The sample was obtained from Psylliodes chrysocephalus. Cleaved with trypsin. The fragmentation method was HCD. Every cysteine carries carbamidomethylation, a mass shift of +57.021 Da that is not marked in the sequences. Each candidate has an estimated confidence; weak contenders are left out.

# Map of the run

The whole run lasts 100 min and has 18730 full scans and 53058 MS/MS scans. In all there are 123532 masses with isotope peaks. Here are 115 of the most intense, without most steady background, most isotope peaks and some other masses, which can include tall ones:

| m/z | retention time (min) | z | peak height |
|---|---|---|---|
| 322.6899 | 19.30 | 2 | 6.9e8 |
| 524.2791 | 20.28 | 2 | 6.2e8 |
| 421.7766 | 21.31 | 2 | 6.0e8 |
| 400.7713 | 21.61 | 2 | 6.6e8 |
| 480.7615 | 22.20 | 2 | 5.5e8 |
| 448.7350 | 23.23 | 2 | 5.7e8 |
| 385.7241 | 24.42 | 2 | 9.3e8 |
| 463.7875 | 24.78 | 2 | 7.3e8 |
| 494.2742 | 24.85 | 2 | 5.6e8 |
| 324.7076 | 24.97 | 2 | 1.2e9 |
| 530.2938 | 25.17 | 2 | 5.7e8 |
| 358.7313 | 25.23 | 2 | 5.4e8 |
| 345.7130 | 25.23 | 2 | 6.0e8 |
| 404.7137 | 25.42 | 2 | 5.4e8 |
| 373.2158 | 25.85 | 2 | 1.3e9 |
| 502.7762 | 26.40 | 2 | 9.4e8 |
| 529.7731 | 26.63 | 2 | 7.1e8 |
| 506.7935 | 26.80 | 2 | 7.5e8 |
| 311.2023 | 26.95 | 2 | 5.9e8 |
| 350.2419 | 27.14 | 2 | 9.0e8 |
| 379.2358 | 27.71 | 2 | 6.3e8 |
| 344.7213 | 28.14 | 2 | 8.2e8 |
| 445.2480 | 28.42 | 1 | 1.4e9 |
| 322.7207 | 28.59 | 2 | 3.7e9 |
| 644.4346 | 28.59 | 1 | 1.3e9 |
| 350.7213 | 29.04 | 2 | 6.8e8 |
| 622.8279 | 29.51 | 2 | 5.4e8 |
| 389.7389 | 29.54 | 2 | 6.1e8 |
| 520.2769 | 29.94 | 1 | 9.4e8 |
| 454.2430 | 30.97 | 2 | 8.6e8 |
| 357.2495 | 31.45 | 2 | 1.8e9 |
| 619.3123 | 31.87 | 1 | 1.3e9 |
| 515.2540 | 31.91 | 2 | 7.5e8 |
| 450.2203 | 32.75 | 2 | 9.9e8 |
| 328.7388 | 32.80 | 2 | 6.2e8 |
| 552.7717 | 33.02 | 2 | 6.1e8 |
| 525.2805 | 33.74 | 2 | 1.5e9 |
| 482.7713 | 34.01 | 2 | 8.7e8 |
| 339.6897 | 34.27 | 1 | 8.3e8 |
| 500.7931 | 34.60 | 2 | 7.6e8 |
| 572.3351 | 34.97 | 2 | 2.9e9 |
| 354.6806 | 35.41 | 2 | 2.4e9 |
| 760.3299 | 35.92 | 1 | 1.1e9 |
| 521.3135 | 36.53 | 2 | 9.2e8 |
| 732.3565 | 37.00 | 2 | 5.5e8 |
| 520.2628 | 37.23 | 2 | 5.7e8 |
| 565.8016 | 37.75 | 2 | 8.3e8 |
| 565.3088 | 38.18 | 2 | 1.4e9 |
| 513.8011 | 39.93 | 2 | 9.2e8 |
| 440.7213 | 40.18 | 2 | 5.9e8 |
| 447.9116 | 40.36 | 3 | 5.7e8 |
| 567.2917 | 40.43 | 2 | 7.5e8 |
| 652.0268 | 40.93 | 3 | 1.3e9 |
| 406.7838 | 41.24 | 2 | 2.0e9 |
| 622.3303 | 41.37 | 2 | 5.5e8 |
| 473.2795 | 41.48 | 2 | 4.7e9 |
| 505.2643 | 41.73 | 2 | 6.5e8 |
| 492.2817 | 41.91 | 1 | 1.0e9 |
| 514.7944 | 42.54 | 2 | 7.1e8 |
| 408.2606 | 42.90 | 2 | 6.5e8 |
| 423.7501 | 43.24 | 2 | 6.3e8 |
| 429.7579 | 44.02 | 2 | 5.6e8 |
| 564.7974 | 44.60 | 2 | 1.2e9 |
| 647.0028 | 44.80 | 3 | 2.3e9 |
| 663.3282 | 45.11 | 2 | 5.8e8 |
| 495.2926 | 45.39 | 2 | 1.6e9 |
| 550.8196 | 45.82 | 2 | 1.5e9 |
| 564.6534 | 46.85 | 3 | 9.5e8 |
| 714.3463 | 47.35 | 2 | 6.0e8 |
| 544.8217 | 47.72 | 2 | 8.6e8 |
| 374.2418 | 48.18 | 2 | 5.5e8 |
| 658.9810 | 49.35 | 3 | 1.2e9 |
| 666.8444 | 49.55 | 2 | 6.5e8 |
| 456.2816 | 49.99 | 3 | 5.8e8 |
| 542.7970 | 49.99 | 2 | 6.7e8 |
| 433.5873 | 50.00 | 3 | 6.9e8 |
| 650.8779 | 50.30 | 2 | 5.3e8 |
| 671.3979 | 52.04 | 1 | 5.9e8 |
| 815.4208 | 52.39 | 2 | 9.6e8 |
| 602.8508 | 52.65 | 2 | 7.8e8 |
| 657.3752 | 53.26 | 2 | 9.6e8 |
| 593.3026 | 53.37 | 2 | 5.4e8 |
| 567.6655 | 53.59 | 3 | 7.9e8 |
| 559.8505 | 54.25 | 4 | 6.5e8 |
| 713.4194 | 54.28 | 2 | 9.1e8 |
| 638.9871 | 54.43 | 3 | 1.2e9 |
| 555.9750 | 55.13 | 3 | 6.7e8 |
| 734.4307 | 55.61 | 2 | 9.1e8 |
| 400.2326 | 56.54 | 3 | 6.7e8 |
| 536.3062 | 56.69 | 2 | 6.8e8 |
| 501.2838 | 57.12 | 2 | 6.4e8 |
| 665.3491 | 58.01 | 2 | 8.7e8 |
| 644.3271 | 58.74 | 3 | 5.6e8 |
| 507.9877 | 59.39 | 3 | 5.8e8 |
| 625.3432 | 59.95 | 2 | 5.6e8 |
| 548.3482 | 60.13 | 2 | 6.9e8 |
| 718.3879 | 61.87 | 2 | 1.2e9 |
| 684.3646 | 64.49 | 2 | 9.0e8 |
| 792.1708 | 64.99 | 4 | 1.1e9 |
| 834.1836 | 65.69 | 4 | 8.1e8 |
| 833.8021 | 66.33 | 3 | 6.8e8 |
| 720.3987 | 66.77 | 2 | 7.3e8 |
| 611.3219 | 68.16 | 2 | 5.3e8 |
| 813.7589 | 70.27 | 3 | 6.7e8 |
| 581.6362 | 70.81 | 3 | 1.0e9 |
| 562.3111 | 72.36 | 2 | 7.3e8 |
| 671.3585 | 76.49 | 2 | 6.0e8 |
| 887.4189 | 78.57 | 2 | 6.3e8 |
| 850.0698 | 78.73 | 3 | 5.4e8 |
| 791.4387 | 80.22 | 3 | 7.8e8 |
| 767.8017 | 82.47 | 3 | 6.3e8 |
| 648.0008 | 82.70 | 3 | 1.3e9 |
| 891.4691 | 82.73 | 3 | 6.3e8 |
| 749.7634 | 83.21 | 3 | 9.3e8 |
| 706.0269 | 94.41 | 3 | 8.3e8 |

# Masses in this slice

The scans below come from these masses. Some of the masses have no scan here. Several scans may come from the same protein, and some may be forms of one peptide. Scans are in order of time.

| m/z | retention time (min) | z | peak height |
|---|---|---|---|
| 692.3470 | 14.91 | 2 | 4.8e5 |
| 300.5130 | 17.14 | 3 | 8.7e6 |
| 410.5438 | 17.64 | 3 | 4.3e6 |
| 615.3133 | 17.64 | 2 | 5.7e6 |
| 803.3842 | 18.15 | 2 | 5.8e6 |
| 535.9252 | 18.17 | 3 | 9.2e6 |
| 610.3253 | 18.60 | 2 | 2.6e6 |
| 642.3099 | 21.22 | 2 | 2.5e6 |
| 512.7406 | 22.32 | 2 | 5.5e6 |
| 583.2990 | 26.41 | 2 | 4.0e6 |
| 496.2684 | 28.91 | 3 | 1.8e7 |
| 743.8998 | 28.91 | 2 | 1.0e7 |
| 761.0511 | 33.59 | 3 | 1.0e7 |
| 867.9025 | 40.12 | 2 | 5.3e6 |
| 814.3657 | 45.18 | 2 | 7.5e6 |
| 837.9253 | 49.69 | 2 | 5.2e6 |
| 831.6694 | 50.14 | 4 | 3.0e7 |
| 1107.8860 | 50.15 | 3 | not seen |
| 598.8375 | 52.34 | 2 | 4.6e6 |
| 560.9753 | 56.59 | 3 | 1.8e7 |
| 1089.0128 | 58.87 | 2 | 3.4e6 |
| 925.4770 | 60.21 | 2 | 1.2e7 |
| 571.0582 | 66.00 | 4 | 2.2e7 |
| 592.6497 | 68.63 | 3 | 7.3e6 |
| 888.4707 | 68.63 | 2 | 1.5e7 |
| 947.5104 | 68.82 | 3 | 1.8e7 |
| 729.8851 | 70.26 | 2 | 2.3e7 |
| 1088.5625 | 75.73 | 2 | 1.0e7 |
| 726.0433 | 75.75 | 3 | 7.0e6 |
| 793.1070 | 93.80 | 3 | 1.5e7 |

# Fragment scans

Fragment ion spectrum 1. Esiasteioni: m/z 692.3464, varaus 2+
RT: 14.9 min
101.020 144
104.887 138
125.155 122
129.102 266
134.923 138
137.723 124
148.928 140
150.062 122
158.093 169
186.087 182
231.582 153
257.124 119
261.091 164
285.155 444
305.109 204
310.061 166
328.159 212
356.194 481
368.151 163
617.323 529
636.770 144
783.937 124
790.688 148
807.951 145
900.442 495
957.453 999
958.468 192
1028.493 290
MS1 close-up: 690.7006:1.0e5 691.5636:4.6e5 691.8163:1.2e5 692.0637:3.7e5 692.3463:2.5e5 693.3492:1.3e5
Explained peaks: y6 = 617.323, y9 = 900.442, y10 = 957.453, y11 = 1028.493, b3 = 285.155, b4 = 356.194, y1-H2O = 129.102, int NA-CO = 158.093, int NA = 186.087, int NAA = 257.124
Candidate: AVNAAGPGEPSQASK (probable)
Protein: non-specific serine/threonine protein kinase (PSYICH_LOCUS4557, A0A9P0CR31)

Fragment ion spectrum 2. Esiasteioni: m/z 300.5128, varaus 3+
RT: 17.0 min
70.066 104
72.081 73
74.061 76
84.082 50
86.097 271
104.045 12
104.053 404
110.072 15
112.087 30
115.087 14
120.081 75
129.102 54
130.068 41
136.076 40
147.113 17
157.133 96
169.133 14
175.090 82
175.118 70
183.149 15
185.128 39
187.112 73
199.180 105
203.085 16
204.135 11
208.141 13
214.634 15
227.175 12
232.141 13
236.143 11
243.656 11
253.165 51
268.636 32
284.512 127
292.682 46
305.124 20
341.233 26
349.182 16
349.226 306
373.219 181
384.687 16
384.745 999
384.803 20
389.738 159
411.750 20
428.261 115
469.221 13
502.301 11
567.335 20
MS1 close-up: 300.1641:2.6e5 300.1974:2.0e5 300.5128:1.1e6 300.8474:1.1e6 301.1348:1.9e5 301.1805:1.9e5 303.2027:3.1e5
Explained peaks: y1 = 175.118, y2 = 232.141, y4 = 428.261, y4++ = 214.634, y5++ = 292.682, y6++ = 349.226, y7++ = 384.745, b2 = 203.085, y5-NH3 = 567.335, a2 = 175.090, int AI-CO = 157.133, int AI = 185.128, imm(P) = 70.066, imm(V) = 72.081, imm(L/I) = 86.097, imm(M) = 104.053, imm(R-NH3) = 112.087
Candidate: MAIRPVGR (confident)
Protein: non-specific serine/threonine protein kinase (PSYICH_LOCUS4557, A0A9P0CR31)

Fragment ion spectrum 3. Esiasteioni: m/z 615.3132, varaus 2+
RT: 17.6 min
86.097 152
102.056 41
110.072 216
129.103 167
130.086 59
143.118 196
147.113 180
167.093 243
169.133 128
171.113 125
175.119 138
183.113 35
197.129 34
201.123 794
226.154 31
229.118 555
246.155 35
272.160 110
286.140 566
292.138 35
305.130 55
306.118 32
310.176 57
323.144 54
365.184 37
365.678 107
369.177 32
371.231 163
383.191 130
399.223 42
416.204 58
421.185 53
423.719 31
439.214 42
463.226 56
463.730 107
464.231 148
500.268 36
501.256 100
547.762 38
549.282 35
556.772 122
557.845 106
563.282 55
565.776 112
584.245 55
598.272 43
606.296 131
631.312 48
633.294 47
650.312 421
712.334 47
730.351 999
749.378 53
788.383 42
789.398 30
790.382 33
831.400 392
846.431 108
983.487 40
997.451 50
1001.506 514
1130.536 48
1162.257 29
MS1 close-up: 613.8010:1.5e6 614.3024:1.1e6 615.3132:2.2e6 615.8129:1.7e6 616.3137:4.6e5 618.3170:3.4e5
Explained peaks: y1 = 147.113, y2 = 310.176, y3 = 439.214, y5 = 633.294, y6 = 730.351, y6++ = 365.678, y7 = 831.400, y7++ = 416.204, y9 = 1001.506, y9++ = 501.256, y10 = 1130.536, y10++ = 565.776, b2 = 229.118, b3 = 286.140, b4 = 399.223, b5 = 500.268, y1-H2O = 129.103, y1-NH3 = 130.086, y6-H2O = 712.334, y8-NH3++ = 464.231, y9-H2O = 983.487, y10-H2O++ = 556.772, a2 = 201.123, a4 = 371.231, int GL-CO = 143.118, int GL = 171.113, int GLT = 272.160, int PGH = 292.138, int PGHE = 421.185, int PGHEY = 584.245, imm(L/I) = 86.097, imm(E) = 102.056, imm(H) = 110.072
Candidate: VEGLTPGHEYK (confident)
Protein: non-specific serine/threonine protein kinase (PSYICH_LOCUS4557, A0A9P0CR31)

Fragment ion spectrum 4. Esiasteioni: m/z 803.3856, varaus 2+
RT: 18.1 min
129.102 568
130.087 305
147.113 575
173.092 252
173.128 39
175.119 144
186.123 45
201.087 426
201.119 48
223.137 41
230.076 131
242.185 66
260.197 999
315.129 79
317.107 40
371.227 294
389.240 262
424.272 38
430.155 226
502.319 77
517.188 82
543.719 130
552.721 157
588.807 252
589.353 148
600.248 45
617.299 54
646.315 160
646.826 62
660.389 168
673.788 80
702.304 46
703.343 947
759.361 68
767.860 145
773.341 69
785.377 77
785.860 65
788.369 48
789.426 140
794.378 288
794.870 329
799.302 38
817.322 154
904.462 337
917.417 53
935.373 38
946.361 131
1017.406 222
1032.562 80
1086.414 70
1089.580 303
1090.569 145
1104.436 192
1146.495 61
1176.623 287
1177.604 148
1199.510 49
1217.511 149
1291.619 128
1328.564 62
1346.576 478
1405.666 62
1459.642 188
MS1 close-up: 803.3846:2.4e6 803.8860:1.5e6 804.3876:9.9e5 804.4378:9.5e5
Explained peaks: y1 = 147.113, y2 = 260.197, y3 = 389.240, y4 = 502.319, y5 = 589.353, y6 = 660.389, y7 = 789.426, y8 = 904.462, y9 = 1032.562, y10 = 1089.580, y11 = 1176.623, y11++ = 588.807, y12 = 1291.619, y12++ = 646.315, y13 = 1405.666, y13++ = 703.343, y14++ = 767.860, b2 = 201.087, b3 = 315.129, b4 = 430.155, b5 = 517.188, b7 = 702.304, b8 = 817.322, b9 = 946.361, b10 = 1017.406, b11 = 1104.436, b11++ = 552.721, b12 = 1217.511, b13 = 1346.576, b13++ = 673.788, b14 = 1459.642, y1-H2O = 129.102, y1-NH3 = 130.087, y2-H2O = 242.185, y3-H2O = 371.227, y14-NH3++ = 759.361, b11-H2O = 1086.414, b11-H2O++ = 543.719, b12-H2O = 1199.510, b13-H2O = 1328.564, a2 = 173.092, precursor-H2O++ = 794.378, precursor-NH3++ = 794.870, int GK = 186.123, int ND = 230.076, int NDS = 317.107
Candidate: AENDSGKDEASIEIK (confident)
Protein: non-specific serine/threonine protein kinase (PSYICH_LOCUS4557, A0A9P0CR31)

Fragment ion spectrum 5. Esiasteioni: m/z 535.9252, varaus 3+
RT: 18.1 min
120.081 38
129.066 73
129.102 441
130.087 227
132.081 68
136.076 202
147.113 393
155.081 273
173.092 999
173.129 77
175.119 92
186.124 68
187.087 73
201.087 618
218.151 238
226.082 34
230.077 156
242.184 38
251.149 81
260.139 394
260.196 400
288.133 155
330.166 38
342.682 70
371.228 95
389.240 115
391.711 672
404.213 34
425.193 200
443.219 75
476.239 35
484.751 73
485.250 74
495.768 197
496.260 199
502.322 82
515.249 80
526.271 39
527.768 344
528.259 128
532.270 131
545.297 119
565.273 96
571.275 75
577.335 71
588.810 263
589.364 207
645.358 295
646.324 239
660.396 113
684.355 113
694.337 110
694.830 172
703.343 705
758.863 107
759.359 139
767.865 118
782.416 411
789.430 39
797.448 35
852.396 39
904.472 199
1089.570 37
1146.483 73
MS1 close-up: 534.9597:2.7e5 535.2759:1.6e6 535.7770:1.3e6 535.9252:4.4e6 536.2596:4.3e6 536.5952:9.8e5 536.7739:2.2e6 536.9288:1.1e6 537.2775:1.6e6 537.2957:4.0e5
The same neutral mass as scan 4, in a different charge state and at about the same time. Shared peaks include scan 4's y6, y7, y8, y10, y11++, y12++, y13++ and y14++.
Explained peaks: y1 = 147.113, y2 = 260.196, y3 = 389.240, y4 = 502.322, y5 = 589.364, y6 = 660.396, y7 = 789.430, y8 = 904.472, y10 = 1089.570, y10++ = 545.297, y11++ = 588.810, y12++ = 646.324, y13++ = 703.343, y14++ = 767.865, b2 = 201.087, y1-H2O = 129.102, y1-NH3 = 130.087, y2-H2O = 242.184, y3-H2O = 371.228, y13-H2O++ = 694.337, y13-NH3++ = 694.830, y14-H2O++ = 758.863, y14-NH3++ = 759.359, a2 = 173.092, int GK = 186.124, int ND = 230.077, int SIE = 330.166
Candidate: AENDSGKDEASIEIK (confident)
Protein: non-specific serine/threonine protein kinase (PSYICH_LOCUS4557, A0A9P0CR31)
Probable second peptide in the scan: TWHLQGEAK (2+, m/z 535.27): y2 = 218.151, b2 = 288.133, y4 = 404.213, b3 = 425.193, y5 = 532.270, y6 = 645.358, y7 = 782.416, b7 = 852.396

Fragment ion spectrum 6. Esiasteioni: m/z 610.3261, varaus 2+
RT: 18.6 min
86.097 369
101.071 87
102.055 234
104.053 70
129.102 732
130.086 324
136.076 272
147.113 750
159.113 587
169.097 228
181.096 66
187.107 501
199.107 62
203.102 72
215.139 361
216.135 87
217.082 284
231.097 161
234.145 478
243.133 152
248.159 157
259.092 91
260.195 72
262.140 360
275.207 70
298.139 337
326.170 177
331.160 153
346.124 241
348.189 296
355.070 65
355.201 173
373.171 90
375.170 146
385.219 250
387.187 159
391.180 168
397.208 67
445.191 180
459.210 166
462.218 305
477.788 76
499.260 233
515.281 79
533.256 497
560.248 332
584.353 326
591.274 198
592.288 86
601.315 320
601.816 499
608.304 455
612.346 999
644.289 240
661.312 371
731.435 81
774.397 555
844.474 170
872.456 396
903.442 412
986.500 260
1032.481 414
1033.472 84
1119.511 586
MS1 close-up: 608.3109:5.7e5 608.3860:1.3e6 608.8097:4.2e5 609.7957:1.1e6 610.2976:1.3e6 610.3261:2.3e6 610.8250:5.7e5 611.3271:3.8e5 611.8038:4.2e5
Explained peaks: y1 = 147.113, y2 = 234.145, y3 = 348.189, y5 = 608.304, b3 = 385.219, b4 = 499.260, b5 = 612.346, b6++ = 355.201, b7 = 872.456, b8 = 986.500, y1-H2O = 129.102, y1-NH3 = 130.086, y2-H2O = 216.135, y3-NH3 = 331.160, y5-NH3 = 591.274, a5 = 584.353, precursor-H2O++ = 601.315, precursor-NH3++ = 601.816, imm(L/I) = 86.097, imm(Y) = 136.076
Candidate: RIDNIPYNSK (confident)
Protein: non-specific serine/threonine protein kinase (PSYICH_LOCUS4557, A0A9P0CR31)
Probable second peptide in the scan: VSEELQAAEDK (2+, m/z 609.80): b2 = 187.107, y2 = 262.140, y3 = 391.180, b4 = 445.191, y4 = 462.218, y5 = 533.256, y6 = 661.312, y7 = 774.397, y8 = 903.442, y9 = 1032.481, y10 = 1119.511

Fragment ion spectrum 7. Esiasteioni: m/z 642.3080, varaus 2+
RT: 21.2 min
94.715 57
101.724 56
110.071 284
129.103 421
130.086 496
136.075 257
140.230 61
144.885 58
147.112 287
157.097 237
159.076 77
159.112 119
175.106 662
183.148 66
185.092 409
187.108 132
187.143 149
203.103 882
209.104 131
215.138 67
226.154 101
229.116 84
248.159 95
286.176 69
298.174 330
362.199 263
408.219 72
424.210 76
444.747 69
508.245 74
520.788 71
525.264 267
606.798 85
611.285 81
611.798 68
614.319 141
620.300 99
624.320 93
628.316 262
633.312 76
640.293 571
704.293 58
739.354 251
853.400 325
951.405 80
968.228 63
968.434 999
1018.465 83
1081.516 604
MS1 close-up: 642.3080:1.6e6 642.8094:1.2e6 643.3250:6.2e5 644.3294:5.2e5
Explained peaks: y1 = 147.112, y2 = 248.159, y3 = 362.199, y4 = 525.264, y5 = 640.293, y6 = 739.354, y7 = 853.400, y8 = 968.434, y9 = 1081.516, b2 = 203.103, y1-H2O = 129.103, y1-NH3 = 130.086, y4-NH3 = 508.245, y8-NH3 = 951.405, b2-H2O = 185.092, b3-H2O = 298.174, b9-H2O = 1018.465, a2 = 175.106, precursor-H2O++ = 633.312, int TI-CO = 187.143, int TI = 215.138, int ID = 229.116, imm(Y) = 136.075
Candidate: TTIDNVDYNTK (confident)
Protein: non-specific serine/threonine protein kinase (PSYICH_LOCUS4557, A0A9P0CR31)

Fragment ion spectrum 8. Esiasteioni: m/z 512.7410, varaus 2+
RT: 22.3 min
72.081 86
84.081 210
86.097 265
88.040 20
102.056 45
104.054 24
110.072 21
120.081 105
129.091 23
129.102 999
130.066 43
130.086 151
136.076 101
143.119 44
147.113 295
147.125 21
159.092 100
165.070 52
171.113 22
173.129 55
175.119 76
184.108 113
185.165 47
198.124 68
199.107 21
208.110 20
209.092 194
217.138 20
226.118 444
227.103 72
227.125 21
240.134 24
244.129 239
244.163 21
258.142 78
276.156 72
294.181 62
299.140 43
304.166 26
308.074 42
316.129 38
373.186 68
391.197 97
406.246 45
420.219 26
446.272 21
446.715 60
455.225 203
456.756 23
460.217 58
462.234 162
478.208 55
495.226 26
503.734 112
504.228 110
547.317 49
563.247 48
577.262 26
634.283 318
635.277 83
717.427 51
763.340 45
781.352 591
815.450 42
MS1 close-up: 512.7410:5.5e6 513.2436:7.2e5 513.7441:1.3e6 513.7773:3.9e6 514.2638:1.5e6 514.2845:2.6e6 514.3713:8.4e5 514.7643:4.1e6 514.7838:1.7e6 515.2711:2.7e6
Explained peaks: y1 = 147.113, y2 = 276.156, y3 = 462.234, y4 = 577.262, y5 = 634.283, y6 = 781.352, y7++ = 455.225, b2 = 244.129, b3 = 391.197, b5 = 563.247, y1-H2O = 129.102, y1-NH3 = 130.086, y2-H2O = 258.142, y6-H2O = 763.340, y7-NH3++ = 446.715, b2-H2O = 226.118, b2-NH3 = 227.103, b3-H2O = 373.186, a1 = 88.040, precursor-H2O++ = 503.734, precursor-NH3++ = 504.228, int WE = 316.129, imm(K-NH3) = 84.081, imm(E) = 102.056, imm(F) = 120.081, imm(W) = 159.092
Candidate: DKFGDWEK (confident)
Protein: non-specific serine/threonine protein kinase (PSYICH_LOCUS4557, A0A9P0CR31)

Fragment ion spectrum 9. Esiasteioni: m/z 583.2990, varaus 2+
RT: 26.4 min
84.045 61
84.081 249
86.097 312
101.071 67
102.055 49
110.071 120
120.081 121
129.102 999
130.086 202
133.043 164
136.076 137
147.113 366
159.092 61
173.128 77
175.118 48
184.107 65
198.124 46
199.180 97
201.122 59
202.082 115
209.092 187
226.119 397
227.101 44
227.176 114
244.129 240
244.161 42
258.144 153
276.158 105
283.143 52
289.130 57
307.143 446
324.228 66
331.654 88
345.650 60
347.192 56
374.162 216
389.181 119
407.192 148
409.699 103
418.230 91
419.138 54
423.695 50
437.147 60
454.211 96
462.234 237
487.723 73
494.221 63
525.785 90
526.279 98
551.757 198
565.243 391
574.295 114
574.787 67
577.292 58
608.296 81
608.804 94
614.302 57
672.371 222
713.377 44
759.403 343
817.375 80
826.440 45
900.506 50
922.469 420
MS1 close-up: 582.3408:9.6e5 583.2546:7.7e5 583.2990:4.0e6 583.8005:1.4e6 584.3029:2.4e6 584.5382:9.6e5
Explained peaks: y1 = 147.113, y2 = 276.158, y3 = 462.234, y5 = 672.371, y6 = 759.403, y7 = 922.469, y8++ = 525.785, b2 = 244.129, b3 = 407.192, b4 = 494.221, y1-H2O = 129.102, y1-NH3 = 130.086, y2-H2O = 258.144, b2-H2O = 226.119, b2-NH3 = 227.101, b3-H2O = 389.181, precursor-H2O++ = 574.295, precursor-NH3++ = 574.787, imm(E-H2O) = 84.045, imm(K-NH3) = 84.081, imm(L/I) = 86.097, imm(E) = 102.055, imm(Y) = 136.076, imm(W) = 159.092
Candidate: DKYSPIWEK (confident)
Protein: non-specific serine/threonine protein kinase (PSYICH_LOCUS4557, A0A9P0CR31)

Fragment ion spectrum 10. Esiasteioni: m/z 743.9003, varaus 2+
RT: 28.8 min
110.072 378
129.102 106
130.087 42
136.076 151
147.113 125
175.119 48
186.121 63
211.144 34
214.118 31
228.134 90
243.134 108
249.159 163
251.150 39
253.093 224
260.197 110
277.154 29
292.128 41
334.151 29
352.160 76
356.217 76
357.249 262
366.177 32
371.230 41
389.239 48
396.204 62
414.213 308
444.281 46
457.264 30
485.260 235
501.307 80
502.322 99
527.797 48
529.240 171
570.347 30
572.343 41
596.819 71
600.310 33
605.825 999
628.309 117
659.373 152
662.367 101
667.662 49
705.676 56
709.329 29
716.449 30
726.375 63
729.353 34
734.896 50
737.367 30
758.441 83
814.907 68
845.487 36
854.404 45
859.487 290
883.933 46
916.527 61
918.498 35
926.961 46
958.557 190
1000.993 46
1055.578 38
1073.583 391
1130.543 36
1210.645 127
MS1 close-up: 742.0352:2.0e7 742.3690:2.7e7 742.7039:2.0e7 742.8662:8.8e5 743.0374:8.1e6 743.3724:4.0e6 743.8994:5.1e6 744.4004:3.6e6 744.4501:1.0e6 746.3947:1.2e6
Explained peaks: y1 = 147.113, y2 = 260.197, y3 = 357.249, y4 = 444.281, y5 = 501.307, y6 = 572.343, y7 = 659.373, y8 = 758.441, y9 = 859.487, y10 = 958.557, y11 = 1073.583, y12 = 1210.645, y12++ = 605.825, y13++ = 662.367, b2 = 277.154, b3 = 414.213, b4 = 529.240, b5 = 628.309, b6 = 729.353, b11 = 1130.543, y1-H2O = 129.102, y1-NH3 = 130.087, y11-H2O = 1055.578, y12-H2O++ = 596.819, b3-H2O = 396.204, a2 = 249.159, a5 = 600.310, precursor-H2O++ = 734.896, int PL = 211.144, int LH = 251.150, int HD = 253.093, int HDV = 352.160, int LHD = 366.177, imm(H) = 110.072, imm(Y) = 136.076
Candidate: YLHDVTVSAGSPLK (confident)
Protein: non-specific serine/threonine protein kinase (PSYICH_LOCUS4557, A0A9P0CR31)

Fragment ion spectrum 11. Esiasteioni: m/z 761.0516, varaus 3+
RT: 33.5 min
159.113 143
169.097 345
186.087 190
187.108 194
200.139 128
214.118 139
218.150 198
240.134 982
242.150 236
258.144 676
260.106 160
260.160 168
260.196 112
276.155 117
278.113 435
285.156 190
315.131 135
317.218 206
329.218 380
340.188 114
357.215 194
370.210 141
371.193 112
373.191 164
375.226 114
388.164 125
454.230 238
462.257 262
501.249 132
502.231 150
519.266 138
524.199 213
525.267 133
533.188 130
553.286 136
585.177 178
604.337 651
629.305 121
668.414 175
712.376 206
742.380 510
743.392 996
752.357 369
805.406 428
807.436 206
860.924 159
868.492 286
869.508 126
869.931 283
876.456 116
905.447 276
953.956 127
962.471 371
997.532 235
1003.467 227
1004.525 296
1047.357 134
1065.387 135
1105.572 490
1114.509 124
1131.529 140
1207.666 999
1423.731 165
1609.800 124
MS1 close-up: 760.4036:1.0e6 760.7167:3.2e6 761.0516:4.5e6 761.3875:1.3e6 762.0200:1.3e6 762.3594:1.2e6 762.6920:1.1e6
Explained peaks: y2 = 218.150, y3 = 317.218, y3++ = 159.113, y6 = 668.414, y8 = 868.492, y9 = 997.532, y11 = 1207.666, y11++ = 604.337, y13 = 1423.731, y13++ = 712.376, y15 = 1609.800, y15++ = 805.406, y16++ = 869.931, y17++ = 905.447, y18++ = 962.471, b2 = 187.108, b3 = 258.144, b4 = 357.215, y2-H2O = 200.139, y16-H2O++ = 860.924, y18-NH3++ = 953.956, b2-H2O = 169.097, b3-H2O = 240.134, b5-NH3 = 454.230, b6-NH3 = 525.267, a4 = 329.218, int NA = 186.087, int VN = 214.118, int AVN = 285.156, int NAE = 315.131, int EPL = 340.188
Candidate: VSAVNAEGESEPLEAEHTIVAK picked at isotope +1 (confident)
Protein: non-specific serine/threonine protein kinase (PSYICH_LOCUS4557, A0A9P0CR31)

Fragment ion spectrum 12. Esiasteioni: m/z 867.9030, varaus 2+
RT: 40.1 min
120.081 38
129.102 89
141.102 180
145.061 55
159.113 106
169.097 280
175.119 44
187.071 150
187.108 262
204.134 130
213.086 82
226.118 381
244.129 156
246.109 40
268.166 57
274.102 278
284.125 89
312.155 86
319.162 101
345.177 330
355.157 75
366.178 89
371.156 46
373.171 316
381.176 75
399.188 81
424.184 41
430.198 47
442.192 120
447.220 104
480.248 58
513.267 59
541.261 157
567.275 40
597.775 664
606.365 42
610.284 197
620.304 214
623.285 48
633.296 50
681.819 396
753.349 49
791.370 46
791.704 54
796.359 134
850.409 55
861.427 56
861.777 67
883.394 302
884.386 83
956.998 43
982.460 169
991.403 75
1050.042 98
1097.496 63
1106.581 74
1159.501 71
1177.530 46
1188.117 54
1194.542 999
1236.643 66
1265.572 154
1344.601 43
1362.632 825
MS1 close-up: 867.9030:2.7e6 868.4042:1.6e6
Explained peaks: y2 = 204.134, y3 = 319.162, y4 = 447.220, y5 = 610.284, y6 = 796.359, y7 = 883.394, y8 = 982.460, y9 = 1097.496, y10 = 1194.542, y10++ = 597.775, y11 = 1265.572, y11++ = 633.296, y12 = 1362.632, y12++ = 681.819, b2 = 187.108, b3 = 244.129, b4 = 373.171, b6 = 541.261, y1-H2O = 129.102, b2-H2O = 169.097, b3-H2O = 226.118, b4-H2O = 355.157, b7-H2O = 620.304, a2 = 159.113, a4 = 345.177, a6 = 513.267, int SG = 145.061, int GE = 187.071, int PD = 213.086, int SGE = 274.102, int GEP = 284.125, int PDV = 312.155, int SGEP = 371.156, int PAPD = 381.176, int PDVS = 399.188, int PAPDV = 480.248, int PAPDVS = 567.275
Candidate: VSGEPAPDVSWYQDGK (confident)
Protein: non-specific serine/threonine protein kinase (PSYICH_LOCUS4557, A0A9P0CR31)

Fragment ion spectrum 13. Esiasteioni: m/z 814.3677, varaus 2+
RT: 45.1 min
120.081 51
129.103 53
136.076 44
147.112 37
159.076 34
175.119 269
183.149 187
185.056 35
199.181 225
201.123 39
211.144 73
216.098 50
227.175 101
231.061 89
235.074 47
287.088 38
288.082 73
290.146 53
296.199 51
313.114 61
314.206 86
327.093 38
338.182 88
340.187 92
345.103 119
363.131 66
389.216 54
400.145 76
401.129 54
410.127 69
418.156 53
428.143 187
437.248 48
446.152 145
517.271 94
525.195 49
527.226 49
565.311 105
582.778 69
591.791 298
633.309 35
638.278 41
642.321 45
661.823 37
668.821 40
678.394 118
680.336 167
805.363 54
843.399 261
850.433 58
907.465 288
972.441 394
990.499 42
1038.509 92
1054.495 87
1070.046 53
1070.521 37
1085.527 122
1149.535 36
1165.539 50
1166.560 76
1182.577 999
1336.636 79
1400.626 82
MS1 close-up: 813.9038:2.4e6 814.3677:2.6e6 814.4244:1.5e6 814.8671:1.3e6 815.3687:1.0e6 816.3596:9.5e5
Explained peaks: y1 = 175.119, y2 = 290.146, y3 = 389.216, y4 = 517.271, y5 = 680.336, y6 = 843.399, y7 = 972.441, y8 = 1085.527, y9 = 1182.577, y9++ = 591.791, y10++ = 642.321, b2 = 231.061, b3 = 288.082, b4 = 345.103, b5 = 446.152, y9-NH3 = 1165.539, y10-H2O++ = 633.309, y11-H2O++ = 661.823, b4-H2O = 327.093, b5-H2O = 428.143, b6-H2O = 525.195, b7-H2O = 638.278, a5 = 418.156, precursor-H2O++ = 805.363, int GT = 159.076, int PI-CO = 183.149, int PI = 211.144, int GGT = 216.098, int PIE = 340.187, imm(Y) = 136.076
Candidate: DDGGTPIEYYQVDR (confident)
Protein: non-specific serine/threonine protein kinase (PSYICH_LOCUS4557, A0A9P0CR31)
Probable second peptide in the scan: IISMQM[+15.9949]GGDLGAVYR (2+, m/z 813.90): b2 = 227.175, b3 = 314.206, y2 = 338.182, y3 = 437.248, y5 = 565.311, y6 = 678.394, y9 = 907.465, y10 = 1054.495, y13 = 1400.626

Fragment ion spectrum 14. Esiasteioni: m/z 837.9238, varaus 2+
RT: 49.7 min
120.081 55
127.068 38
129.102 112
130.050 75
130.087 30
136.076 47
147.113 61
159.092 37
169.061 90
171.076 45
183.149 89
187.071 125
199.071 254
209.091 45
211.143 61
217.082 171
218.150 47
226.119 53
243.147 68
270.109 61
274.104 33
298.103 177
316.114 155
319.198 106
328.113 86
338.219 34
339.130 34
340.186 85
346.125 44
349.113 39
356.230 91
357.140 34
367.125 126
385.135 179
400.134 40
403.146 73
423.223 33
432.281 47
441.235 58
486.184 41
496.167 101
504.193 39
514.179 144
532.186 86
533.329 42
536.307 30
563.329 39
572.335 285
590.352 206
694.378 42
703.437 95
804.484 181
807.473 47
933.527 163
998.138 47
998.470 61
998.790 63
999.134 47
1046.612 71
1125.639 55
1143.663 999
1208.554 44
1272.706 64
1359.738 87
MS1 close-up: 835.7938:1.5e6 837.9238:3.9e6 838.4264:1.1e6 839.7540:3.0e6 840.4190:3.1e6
Explained peaks: y1 = 147.113, y2 = 218.150, y3 = 319.198, y4 = 432.281, y5 = 533.329, y6 = 590.352, y7 = 703.437, y8 = 804.484, y9 = 933.527, y10 = 1046.612, y11 = 1143.663, y11++ = 572.335, y12 = 1272.706, y13 = 1359.738, b2 = 187.071, b3 = 316.114, b4 = 403.146, b5 = 532.186, y1-H2O = 129.102, y1-NH3 = 130.087, y11-H2O++ = 563.329, b2-H2O = 169.061, b3-H2O = 298.103, b4-H2O = 385.135, b5-H2O = 514.179, a5 = 504.193, int PL-CO = 183.149, int ES-H2O = 199.071, int PL = 211.143, int ES = 217.082, int GES = 274.104, int ESE-H2O = 328.113, int EPL = 340.186, int ESE = 346.125, int PLET = 441.235
Candidate: EGESEPLETIGTITAK (confident)
Protein: non-specific serine/threonine protein kinase (PSYICH_LOCUS4557, A0A9P0CR31)

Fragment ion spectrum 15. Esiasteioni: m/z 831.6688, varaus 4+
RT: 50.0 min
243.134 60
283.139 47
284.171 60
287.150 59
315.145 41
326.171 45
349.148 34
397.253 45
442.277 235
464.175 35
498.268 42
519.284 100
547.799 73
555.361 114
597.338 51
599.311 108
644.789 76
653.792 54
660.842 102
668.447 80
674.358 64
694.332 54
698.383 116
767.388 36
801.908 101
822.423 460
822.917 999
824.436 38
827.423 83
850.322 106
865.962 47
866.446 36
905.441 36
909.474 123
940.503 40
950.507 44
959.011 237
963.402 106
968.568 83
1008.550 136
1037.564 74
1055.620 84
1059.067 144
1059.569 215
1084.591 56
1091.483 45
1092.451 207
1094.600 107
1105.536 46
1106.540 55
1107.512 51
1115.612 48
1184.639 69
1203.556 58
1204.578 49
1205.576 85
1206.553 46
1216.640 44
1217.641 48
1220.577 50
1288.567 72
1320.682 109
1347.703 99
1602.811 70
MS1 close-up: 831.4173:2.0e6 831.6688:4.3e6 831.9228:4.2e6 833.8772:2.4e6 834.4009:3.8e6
Explained peaks: y2 = 284.171, y3 = 397.253, y5 = 599.311, y6 = 698.383, y7 = 827.423, y8 = 940.503, y9 = 1037.564, y9++ = 519.284, y10 = 1094.600, y10++ = 547.799, y12 = 1320.682, y12++ = 660.842, y15 = 1602.811, y15++ = 801.908, y16++ = 865.962, y17++ = 909.474, y18++ = 959.011, y19++ = 1008.550, y20++ = 1059.067, y21++ = 1115.612, b3 = 349.148, b4 = 464.175, b7 = 850.322, b8 = 963.402, b9 = 1092.451, y18-NH3++ = 950.507, b11-H2O = 1288.567, b20-H2O++ = 1105.536, int EI = 243.134, int PGQ = 283.139, y20++ isotope = 1059.569
Candidate: YGQDQEEIEITVVSKPGQPEGPLEVSDIHK picked at isotope +2 (confident)
Protein: non-specific serine/threonine protein kinase (PSYICH_LOCUS4557, A0A9P0CR31)

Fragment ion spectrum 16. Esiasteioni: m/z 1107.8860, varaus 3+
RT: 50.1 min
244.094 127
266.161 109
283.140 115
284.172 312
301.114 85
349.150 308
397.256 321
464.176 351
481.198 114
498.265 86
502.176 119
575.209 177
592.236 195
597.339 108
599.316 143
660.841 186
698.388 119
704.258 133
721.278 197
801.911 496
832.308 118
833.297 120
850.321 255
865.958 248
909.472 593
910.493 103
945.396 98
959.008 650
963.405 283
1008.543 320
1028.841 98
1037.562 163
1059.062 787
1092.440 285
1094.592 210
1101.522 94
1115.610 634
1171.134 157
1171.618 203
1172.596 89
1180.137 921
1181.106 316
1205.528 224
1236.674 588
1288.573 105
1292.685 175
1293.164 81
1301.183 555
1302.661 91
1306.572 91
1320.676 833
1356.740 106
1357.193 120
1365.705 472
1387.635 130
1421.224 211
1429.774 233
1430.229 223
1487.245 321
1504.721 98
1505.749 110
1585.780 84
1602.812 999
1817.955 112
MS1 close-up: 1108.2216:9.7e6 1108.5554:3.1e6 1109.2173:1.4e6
Explained peaks: y2 = 284.172, y3 = 397.256, y5 = 599.316, y6 = 698.388, y9 = 1037.562, y10 = 1094.592, y12 = 1320.676, y12++ = 660.841, y14 = 1505.749, y15 = 1602.812, y15++ = 801.911, y16++ = 865.958, y17 = 1817.955, y17++ = 909.472, y18++ = 959.008, y19++ = 1008.543, y20++ = 1059.062, y21++ = 1115.610, y22++ = 1180.137, y23++ = 1236.674, y24++ = 1301.183, y25++ = 1365.705, y27++ = 1487.245, b3 = 349.150, b4 = 464.176, b5 = 592.236, b6 = 721.278, b7 = 850.321, b8 = 963.405, b9 = 1092.440, b10 = 1205.528, b11 = 1306.572, b13 = 1504.721, y2-H2O = 266.161, y12-H2O = 1302.661, y15-NH3 = 1585.780, y22-H2O++ = 1171.134, y22-NH3++ = 1171.618, y24-NH3++ = 1292.685, y25-NH3++ = 1357.193, y26-NH3++ = 1421.224, b5-NH3 = 575.209, b6-NH3 = 704.258, b7-H2O = 832.308, b7-NH3 = 833.297, b8-H2O = 945.396, b11-H2O = 1288.573, b12-H2O = 1387.635, int QD = 244.094, int PGQ = 283.140, int GQD = 301.114, int DQEE = 502.176
Candidate: YGQDQEEIEITVVSKPGQPEGPLEVSDIHK (confident)
Protein: non-specific serine/threonine protein kinase (PSYICH_LOCUS4557, A0A9P0CR31)

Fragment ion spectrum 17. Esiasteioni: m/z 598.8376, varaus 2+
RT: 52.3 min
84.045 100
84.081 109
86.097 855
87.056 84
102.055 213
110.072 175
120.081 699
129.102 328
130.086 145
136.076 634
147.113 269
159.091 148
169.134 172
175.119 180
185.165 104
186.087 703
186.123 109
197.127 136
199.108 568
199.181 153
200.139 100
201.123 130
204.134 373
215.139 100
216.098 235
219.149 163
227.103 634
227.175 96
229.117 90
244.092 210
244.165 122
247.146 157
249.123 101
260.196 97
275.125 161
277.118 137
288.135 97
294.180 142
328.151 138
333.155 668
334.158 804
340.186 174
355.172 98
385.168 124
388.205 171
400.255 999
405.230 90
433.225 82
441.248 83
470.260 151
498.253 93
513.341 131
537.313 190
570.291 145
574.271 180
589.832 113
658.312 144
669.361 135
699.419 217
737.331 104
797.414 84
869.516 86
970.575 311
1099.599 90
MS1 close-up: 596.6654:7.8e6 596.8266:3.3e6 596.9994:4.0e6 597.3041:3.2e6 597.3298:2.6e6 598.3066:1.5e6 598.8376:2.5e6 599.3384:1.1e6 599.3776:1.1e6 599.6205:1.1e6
Explained peaks: y1 = 147.113, y2 = 204.134, y4 = 400.255, y5 = 513.341, y6 = 699.419, y8 = 869.516, y9 = 970.575, y10 = 1099.599, b2 = 227.103, b3 = 328.151, b4 = 385.168, b5 = 498.253, b7 = 797.414, y1-H2O = 129.102, y1-NH3 = 130.086, y2-H2O = 186.123, a2 = 199.108, a5 = 470.260, precursor-H2O++ = 589.832, imm(E-H2O) = 84.045, imm(K-NH3) = 84.081, imm(L/I) = 86.097, imm(E) = 102.055, imm(W) = 159.091
Candidate: PETGIWLPVGK (confident)
Protein: non-specific serine/threonine protein kinase (PSYICH_LOCUS4557, A0A9P0CR31)

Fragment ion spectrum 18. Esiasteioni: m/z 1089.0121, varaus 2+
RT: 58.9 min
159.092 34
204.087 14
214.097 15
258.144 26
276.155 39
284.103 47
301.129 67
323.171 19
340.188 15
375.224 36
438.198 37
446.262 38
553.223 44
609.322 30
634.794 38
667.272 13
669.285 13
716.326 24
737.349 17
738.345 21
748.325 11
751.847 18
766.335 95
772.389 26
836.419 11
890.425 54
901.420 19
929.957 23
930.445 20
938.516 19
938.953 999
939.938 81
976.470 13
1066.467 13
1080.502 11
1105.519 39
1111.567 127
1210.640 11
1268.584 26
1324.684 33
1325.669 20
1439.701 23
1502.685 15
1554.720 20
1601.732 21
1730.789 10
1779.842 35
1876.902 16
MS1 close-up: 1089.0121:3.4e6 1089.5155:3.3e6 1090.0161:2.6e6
Explained peaks: y2 = 276.155, y3 = 375.224, y4 = 446.262, y5 = 609.322, y6 = 772.389, y7 = 901.420, y9 = 1111.567, y10 = 1210.640, y12 = 1324.684, y13 = 1439.701, y14 = 1554.720, y16 = 1779.842, y16++ = 890.425, y17 = 1876.902, y17++ = 938.953, b2 = 301.129, b10 = 1066.467, y2-H2O = 258.144, y17-H2O++ = 929.957, y17-NH3++ = 930.445, b2-NH3 = 284.103, precursor-NH3++ = 1080.502, int PPQ = 323.171, int PIE = 340.188, int PPQD = 438.198, int PPQDD = 553.223, int PIEYYA = 737.349, imm(W) = 159.092
Candidate: WNPPQDDGGVPIEYYAVEK (confident)
Protein: non-specific serine/threonine protein kinase (PSYICH_LOCUS4557, A0A9P0CR31)

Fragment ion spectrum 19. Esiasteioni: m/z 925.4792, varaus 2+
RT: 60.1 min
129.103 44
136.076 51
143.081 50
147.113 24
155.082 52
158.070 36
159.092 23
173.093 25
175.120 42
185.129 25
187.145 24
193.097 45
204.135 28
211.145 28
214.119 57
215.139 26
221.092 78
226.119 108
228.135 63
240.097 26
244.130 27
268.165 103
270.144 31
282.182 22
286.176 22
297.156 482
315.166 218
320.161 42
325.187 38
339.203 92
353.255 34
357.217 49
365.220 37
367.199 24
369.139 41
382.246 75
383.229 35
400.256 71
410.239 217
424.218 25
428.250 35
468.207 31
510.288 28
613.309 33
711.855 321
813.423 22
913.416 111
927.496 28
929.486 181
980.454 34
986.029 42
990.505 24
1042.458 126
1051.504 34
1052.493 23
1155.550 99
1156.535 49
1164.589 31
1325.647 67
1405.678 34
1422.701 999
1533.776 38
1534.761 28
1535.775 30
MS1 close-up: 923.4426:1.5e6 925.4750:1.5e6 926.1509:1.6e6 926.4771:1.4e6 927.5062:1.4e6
Explained peaks: y1 = 175.120, y4 = 613.309, y7 = 913.416, y8 = 1042.458, y9 = 1155.550, y11 = 1325.647, y12 = 1422.701, y12++ = 711.855, y13 = 1535.775, b2 = 143.081, b3 = 214.119, b4 = 315.166, b5 = 428.250, y12-NH3 = 1405.678, b4-H2O = 297.156, b5-H2O = 410.239, a5 = 400.256, int PG = 155.082, int AT = 173.093, int TI-CO = 187.145, int IP = 211.145, int TI = 215.139, int AAT-H2O = 226.119, int AAT = 244.130, int IPG = 268.165, int ATI = 286.176, int ATIP = 383.229, int PGLIE = 510.288, imm(Y) = 136.076
Candidate: AAATIPGLIEGNEYQFR (confident)
Protein: non-specific serine/threonine protein kinase (PSYICH_LOCUS4557, A0A9P0CR31)

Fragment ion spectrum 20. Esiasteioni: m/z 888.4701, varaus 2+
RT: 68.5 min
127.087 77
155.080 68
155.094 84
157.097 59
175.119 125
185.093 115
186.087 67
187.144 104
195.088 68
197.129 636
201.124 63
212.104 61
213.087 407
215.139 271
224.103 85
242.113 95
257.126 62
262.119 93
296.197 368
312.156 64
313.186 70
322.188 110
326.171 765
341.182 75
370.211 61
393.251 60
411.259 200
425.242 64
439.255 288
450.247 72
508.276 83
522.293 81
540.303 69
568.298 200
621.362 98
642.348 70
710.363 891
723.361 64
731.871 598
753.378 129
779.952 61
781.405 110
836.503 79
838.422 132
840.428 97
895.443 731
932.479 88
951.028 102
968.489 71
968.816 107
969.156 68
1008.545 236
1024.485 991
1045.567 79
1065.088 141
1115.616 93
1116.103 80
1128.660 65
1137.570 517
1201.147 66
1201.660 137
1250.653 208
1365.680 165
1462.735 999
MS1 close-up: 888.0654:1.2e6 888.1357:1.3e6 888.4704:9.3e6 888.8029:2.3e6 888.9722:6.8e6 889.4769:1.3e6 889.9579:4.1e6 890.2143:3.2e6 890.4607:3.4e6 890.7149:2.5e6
Explained peaks: y1 = 175.119, y2 = 322.188, y3 = 450.247, y5 = 710.363, y6 = 838.422, y7 = 895.443, y8 = 1024.485, y9 = 1137.570, y10 = 1250.653, y11 = 1365.680, y12 = 1462.735, y12++ = 731.871, y13++ = 781.405, b2 = 215.139, b4 = 411.259, y12-NH3++ = 723.361, b2-H2O = 197.129, b3-H2O = 296.197, b4-H2O = 393.251, b5-H2O = 508.276, b6-H2O = 621.362, a2 = 187.144, int PD-CO = 185.093, int GQ = 186.087, int TV = 201.124, int PD = 213.087, int VPD = 312.156, int PDL = 326.171, int VPDL = 425.242, int PDLI = 439.255, int PDLIE = 568.298
Candidate: ITVPDLIEGQPYQFR (confident)
Protein: non-specific serine/threonine protein kinase (PSYICH_LOCUS4557, A0A9P0CR31)

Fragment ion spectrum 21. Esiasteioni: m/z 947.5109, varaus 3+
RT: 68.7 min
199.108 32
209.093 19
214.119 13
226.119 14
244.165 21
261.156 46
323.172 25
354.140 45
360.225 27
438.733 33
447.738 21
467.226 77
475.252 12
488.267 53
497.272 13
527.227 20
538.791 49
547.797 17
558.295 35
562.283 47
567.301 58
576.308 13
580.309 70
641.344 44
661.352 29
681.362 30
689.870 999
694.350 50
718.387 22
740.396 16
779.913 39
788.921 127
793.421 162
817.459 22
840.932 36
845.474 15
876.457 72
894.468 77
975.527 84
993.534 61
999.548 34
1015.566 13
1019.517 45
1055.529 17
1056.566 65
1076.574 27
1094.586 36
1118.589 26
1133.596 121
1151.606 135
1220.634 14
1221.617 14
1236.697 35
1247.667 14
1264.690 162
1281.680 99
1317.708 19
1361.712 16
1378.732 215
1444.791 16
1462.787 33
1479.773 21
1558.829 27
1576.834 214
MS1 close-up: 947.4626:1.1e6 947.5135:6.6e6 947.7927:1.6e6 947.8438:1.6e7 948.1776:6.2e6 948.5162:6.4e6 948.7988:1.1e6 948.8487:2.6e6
Explained peaks: y2 = 261.156, y3 = 360.225, y4 = 475.252, y5 = 562.283, y6 = 661.352, y9 = 999.548, y10 = 1056.566, y12 = 1281.680, y12++ = 641.344, y13 = 1378.732, y13++ = 689.870, y14 = 1479.773, y14++ = 740.396, y15 = 1576.834, y15++ = 788.921, b3 = 354.140, b4 = 467.226, b5 = 580.309, b6 = 694.350, b7 = 793.421, b8 = 894.468, b8++ = 447.738, b9 = 993.534, b9++ = 497.272, b10 = 1094.586, b10++ = 547.797, b11 = 1151.606, b11++ = 576.308, b12 = 1264.690, b14 = 1462.787, y13-NH3 = 1361.712, y15-H2O = 1558.829, y15-H2O++ = 779.913, b8-H2O = 876.457, b8-H2O++ = 438.733, b9-H2O = 975.527, b9-H2O++ = 488.267, b10-H2O = 1076.574, b10-H2O++ = 538.791, b11-H2O = 1133.596, b11-H2O++ = 567.301, b12-NH3 = 1247.667, b14-H2O = 1444.791, a12 = 1236.697, int PT = 199.108, int NV = 214.119, int PQ = 226.119, int PPQ = 323.172
Candidate: DTHIINVTVTGIPTPPQGPLQVSDVNK (confident)
Protein: non-specific serine/threonine protein kinase (PSYICH_LOCUS4557, A0A9P0CR31)

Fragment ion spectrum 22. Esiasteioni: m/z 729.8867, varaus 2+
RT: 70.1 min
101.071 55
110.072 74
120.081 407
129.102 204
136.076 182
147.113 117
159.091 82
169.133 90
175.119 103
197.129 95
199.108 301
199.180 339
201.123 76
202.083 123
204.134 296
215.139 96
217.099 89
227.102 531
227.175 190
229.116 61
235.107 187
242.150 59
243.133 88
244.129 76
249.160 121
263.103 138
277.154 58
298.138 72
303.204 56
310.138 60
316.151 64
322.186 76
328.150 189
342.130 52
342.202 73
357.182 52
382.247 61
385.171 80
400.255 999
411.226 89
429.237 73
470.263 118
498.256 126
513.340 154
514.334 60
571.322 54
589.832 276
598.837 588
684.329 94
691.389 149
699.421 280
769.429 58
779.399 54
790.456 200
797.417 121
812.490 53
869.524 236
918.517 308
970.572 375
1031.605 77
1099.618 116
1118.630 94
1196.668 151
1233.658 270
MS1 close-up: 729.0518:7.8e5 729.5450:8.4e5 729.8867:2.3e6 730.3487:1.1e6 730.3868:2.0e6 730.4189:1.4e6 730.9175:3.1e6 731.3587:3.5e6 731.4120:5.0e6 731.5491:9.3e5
Relative to scan 17, this peptide measures about 262.10 Da heavier. The peaks in common include that scan's y1, y2, y4, y5, y6, y8, y9 and y10.
Explained peaks: y1 = 147.113, y2 = 204.134, y3 = 303.204, y4 = 400.255, y5 = 513.340, y6 = 699.421, y8 = 869.524, y9 = 970.572, y10 = 1099.618, y11 = 1196.668, y11++ = 598.837, b2 = 263.103, y1-H2O = 129.102, y4-H2O = 382.247, y11-H2O++ = 589.832, a2 = 235.107, int PV-CO = 169.133, int PV = 197.129, int PE-CO = 199.108, int PE = 227.102, int PET-H2O = 310.138, int PET = 328.150, int DPE = 342.130, int PETG = 385.171, int PETGI = 498.256, imm(F) = 120.081, imm(W) = 159.091
Candidate: FDPETGIWLPVGK (confident)
Protein: non-specific serine/threonine protein kinase (PSYICH_LOCUS4557, A0A9P0CR31)
Probable second peptide in the scan: LLDSLQVQQLFR (2+, m/z 730.42): y1 = 175.119, b2 = 227.175, y2 = 322.186, b3 = 342.202, b4 = 429.237, y5 = 691.389, y6 = 790.456, y7 = 918.517, y8 = 1031.605, y9 = 1118.630, y10 = 1233.658

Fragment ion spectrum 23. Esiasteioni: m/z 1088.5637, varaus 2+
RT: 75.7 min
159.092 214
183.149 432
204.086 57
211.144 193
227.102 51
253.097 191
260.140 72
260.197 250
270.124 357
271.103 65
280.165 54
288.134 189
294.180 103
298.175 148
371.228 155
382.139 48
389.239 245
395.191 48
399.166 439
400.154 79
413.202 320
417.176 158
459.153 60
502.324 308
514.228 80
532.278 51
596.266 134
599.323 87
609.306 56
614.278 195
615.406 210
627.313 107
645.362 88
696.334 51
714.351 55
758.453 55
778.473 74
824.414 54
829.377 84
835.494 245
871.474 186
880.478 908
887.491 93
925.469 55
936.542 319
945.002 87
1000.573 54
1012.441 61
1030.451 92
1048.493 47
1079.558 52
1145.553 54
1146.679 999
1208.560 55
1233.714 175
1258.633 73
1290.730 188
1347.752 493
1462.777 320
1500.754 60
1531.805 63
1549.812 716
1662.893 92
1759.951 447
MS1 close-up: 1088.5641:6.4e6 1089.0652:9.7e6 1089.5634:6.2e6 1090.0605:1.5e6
Explained peaks: y2 = 260.197, y3 = 389.239, y4 = 502.324, y5 = 615.406, y6 = 778.473, y7 = 835.494, y8 = 936.542, y10 = 1146.679, y11 = 1233.714, y12 = 1290.730, y13 = 1347.752, y14 = 1462.777, y15 = 1549.812, y16 = 1662.893, y17 = 1759.951, y17++ = 880.478, y18++ = 945.002, b2 = 288.134, b3 = 417.176, b4 = 514.228, b5 = 627.313, b6 = 714.351, b7 = 829.377, b10 = 1030.451, y3-H2O = 371.228, y15-H2O = 1531.805, y17-H2O++ = 871.474, b2-H2O = 270.124, b3-H2O = 399.166, b5-H2O = 609.306, b6-H2O = 696.334, b10-H2O = 1012.441, a2 = 260.140, a5 = 599.323, precursor-H2O++ = 1079.558, int PI-CO = 183.149, int PI = 211.144, int EP = 227.102, int PIS-H2O = 280.165, int PIS = 298.175, int PISD = 413.202, int PITGY = 532.278, int PITGYI = 645.362, imm(W) = 159.092
Candidate: WTEPISDGGSPITGYIIELK (confident)
Protein: non-specific serine/threonine protein kinase (PSYICH_LOCUS4557, A0A9P0CR31)

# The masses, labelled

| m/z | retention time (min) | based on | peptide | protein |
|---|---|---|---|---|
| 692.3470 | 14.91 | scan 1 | AVNAAGPGEPSQASK | non-specific serine/threonine protein kinase (A0A9P0CR31) |
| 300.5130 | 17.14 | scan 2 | MAIRPVGR | non-specific serine/threonine protein kinase (A0A9P0CR31) |
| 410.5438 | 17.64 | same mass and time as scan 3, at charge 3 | VEGLTPGHEYK | non-specific serine/threonine protein kinase (A0A9P0CR31) |
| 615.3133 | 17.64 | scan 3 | VEGLTPGHEYK | non-specific serine/threonine protein kinase (A0A9P0CR31) |
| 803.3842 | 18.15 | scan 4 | AENDSGKDEASIEIK | non-specific serine/threonine protein kinase (A0A9P0CR31) |
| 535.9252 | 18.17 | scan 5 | AENDSGKDEASIEIK | non-specific serine/threonine protein kinase (A0A9P0CR31) |
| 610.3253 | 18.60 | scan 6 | RIDNIPYNSK | non-specific serine/threonine protein kinase (A0A9P0CR31) |
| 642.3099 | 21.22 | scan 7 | TTIDNVDYNTK | non-specific serine/threonine protein kinase (A0A9P0CR31) |
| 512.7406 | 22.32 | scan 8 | DKFGDWEK | non-specific serine/threonine protein kinase (A0A9P0CR31) |
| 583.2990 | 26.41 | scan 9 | DKYSPIWEK | non-specific serine/threonine protein kinase (A0A9P0CR31) |
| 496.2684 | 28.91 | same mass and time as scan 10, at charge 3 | YLHDVTVSAGSPLK | non-specific serine/threonine protein kinase (A0A9P0CR31) |
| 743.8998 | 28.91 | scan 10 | YLHDVTVSAGSPLK | non-specific serine/threonine protein kinase (A0A9P0CR31) |
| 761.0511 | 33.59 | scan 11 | VSAVNAEGESEPLEAEHTIVAK picked at isotope +1 | non-specific serine/threonine protein kinase (A0A9P0CR31) |
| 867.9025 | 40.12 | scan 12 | VSGEPAPDVSWYQDGK | non-specific serine/threonine protein kinase (A0A9P0CR31) |
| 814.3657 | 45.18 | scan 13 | DDGGTPIEYYQVDR | non-specific serine/threonine protein kinase (A0A9P0CR31) |
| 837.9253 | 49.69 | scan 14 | EGESEPLETIGTITAK | non-specific serine/threonine protein kinase (A0A9P0CR31) |
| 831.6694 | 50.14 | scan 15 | YGQDQEEIEITVVSKPGQPEGPLEVSDIHK picked at isotope +2 | non-specific serine/threonine protein kinase (A0A9P0CR31) |
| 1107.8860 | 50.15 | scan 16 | YGQDQEEIEITVVSKPGQPEGPLEVSDIHK | non-specific serine/threonine protein kinase (A0A9P0CR31) |
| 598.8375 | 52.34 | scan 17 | PETGIWLPVGK | non-specific serine/threonine protein kinase (A0A9P0CR31) |
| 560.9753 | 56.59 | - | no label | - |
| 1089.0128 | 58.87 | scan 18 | WNPPQDDGGVPIEYYAVEK | non-specific serine/threonine protein kinase (A0A9P0CR31) |
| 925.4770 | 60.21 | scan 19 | AAATIPGLIEGNEYQFR | non-specific serine/threonine protein kinase (A0A9P0CR31) |
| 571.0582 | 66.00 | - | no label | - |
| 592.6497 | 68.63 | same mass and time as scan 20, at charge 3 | ITVPDLIEGQPYQFR | non-specific serine/threonine protein kinase (A0A9P0CR31) |
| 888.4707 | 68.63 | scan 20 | ITVPDLIEGQPYQFR | non-specific serine/threonine protein kinase (A0A9P0CR31) |
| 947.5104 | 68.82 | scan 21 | DTHIINVTVTGIPTPPQGPLQVSDVNK | non-specific serine/threonine protein kinase (A0A9P0CR31) |
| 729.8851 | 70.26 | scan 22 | FDPETGIWLPVGK | non-specific serine/threonine protein kinase (A0A9P0CR31) |
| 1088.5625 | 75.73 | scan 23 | WTEPISDGGSPITGYIIELK | non-specific serine/threonine protein kinase (A0A9P0CR31) |
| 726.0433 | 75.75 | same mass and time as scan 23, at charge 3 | WTEPISDGGSPITGYIIELK | non-specific serine/threonine protein kinase (A0A9P0CR31) |
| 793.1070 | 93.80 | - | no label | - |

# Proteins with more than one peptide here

- Scans 1, 2, 3, 4, 5, 6, 7, 8, 9, 10, 11, 12, 13, 14, 15, 16, 17, 18, 19, 20, 21, 22 and 23: 21 peptides of non-specific serine/threonine protein kinase (PSYICH_LOCUS4557, A0A9P0CR31). These scans cover residues 4125-4139, 4165-4183, 4217-4238, 4320-4334, 4369-4384, 4393-4402, 4424-4453, 4479-4491, 4501-4511, 4520-4535, 4561-4589, 4598-4614, 4648-4661, 4689-4707, 4724-4750, 4762-4775, 4876-4883 and 4894-4908 of its 8904 residues.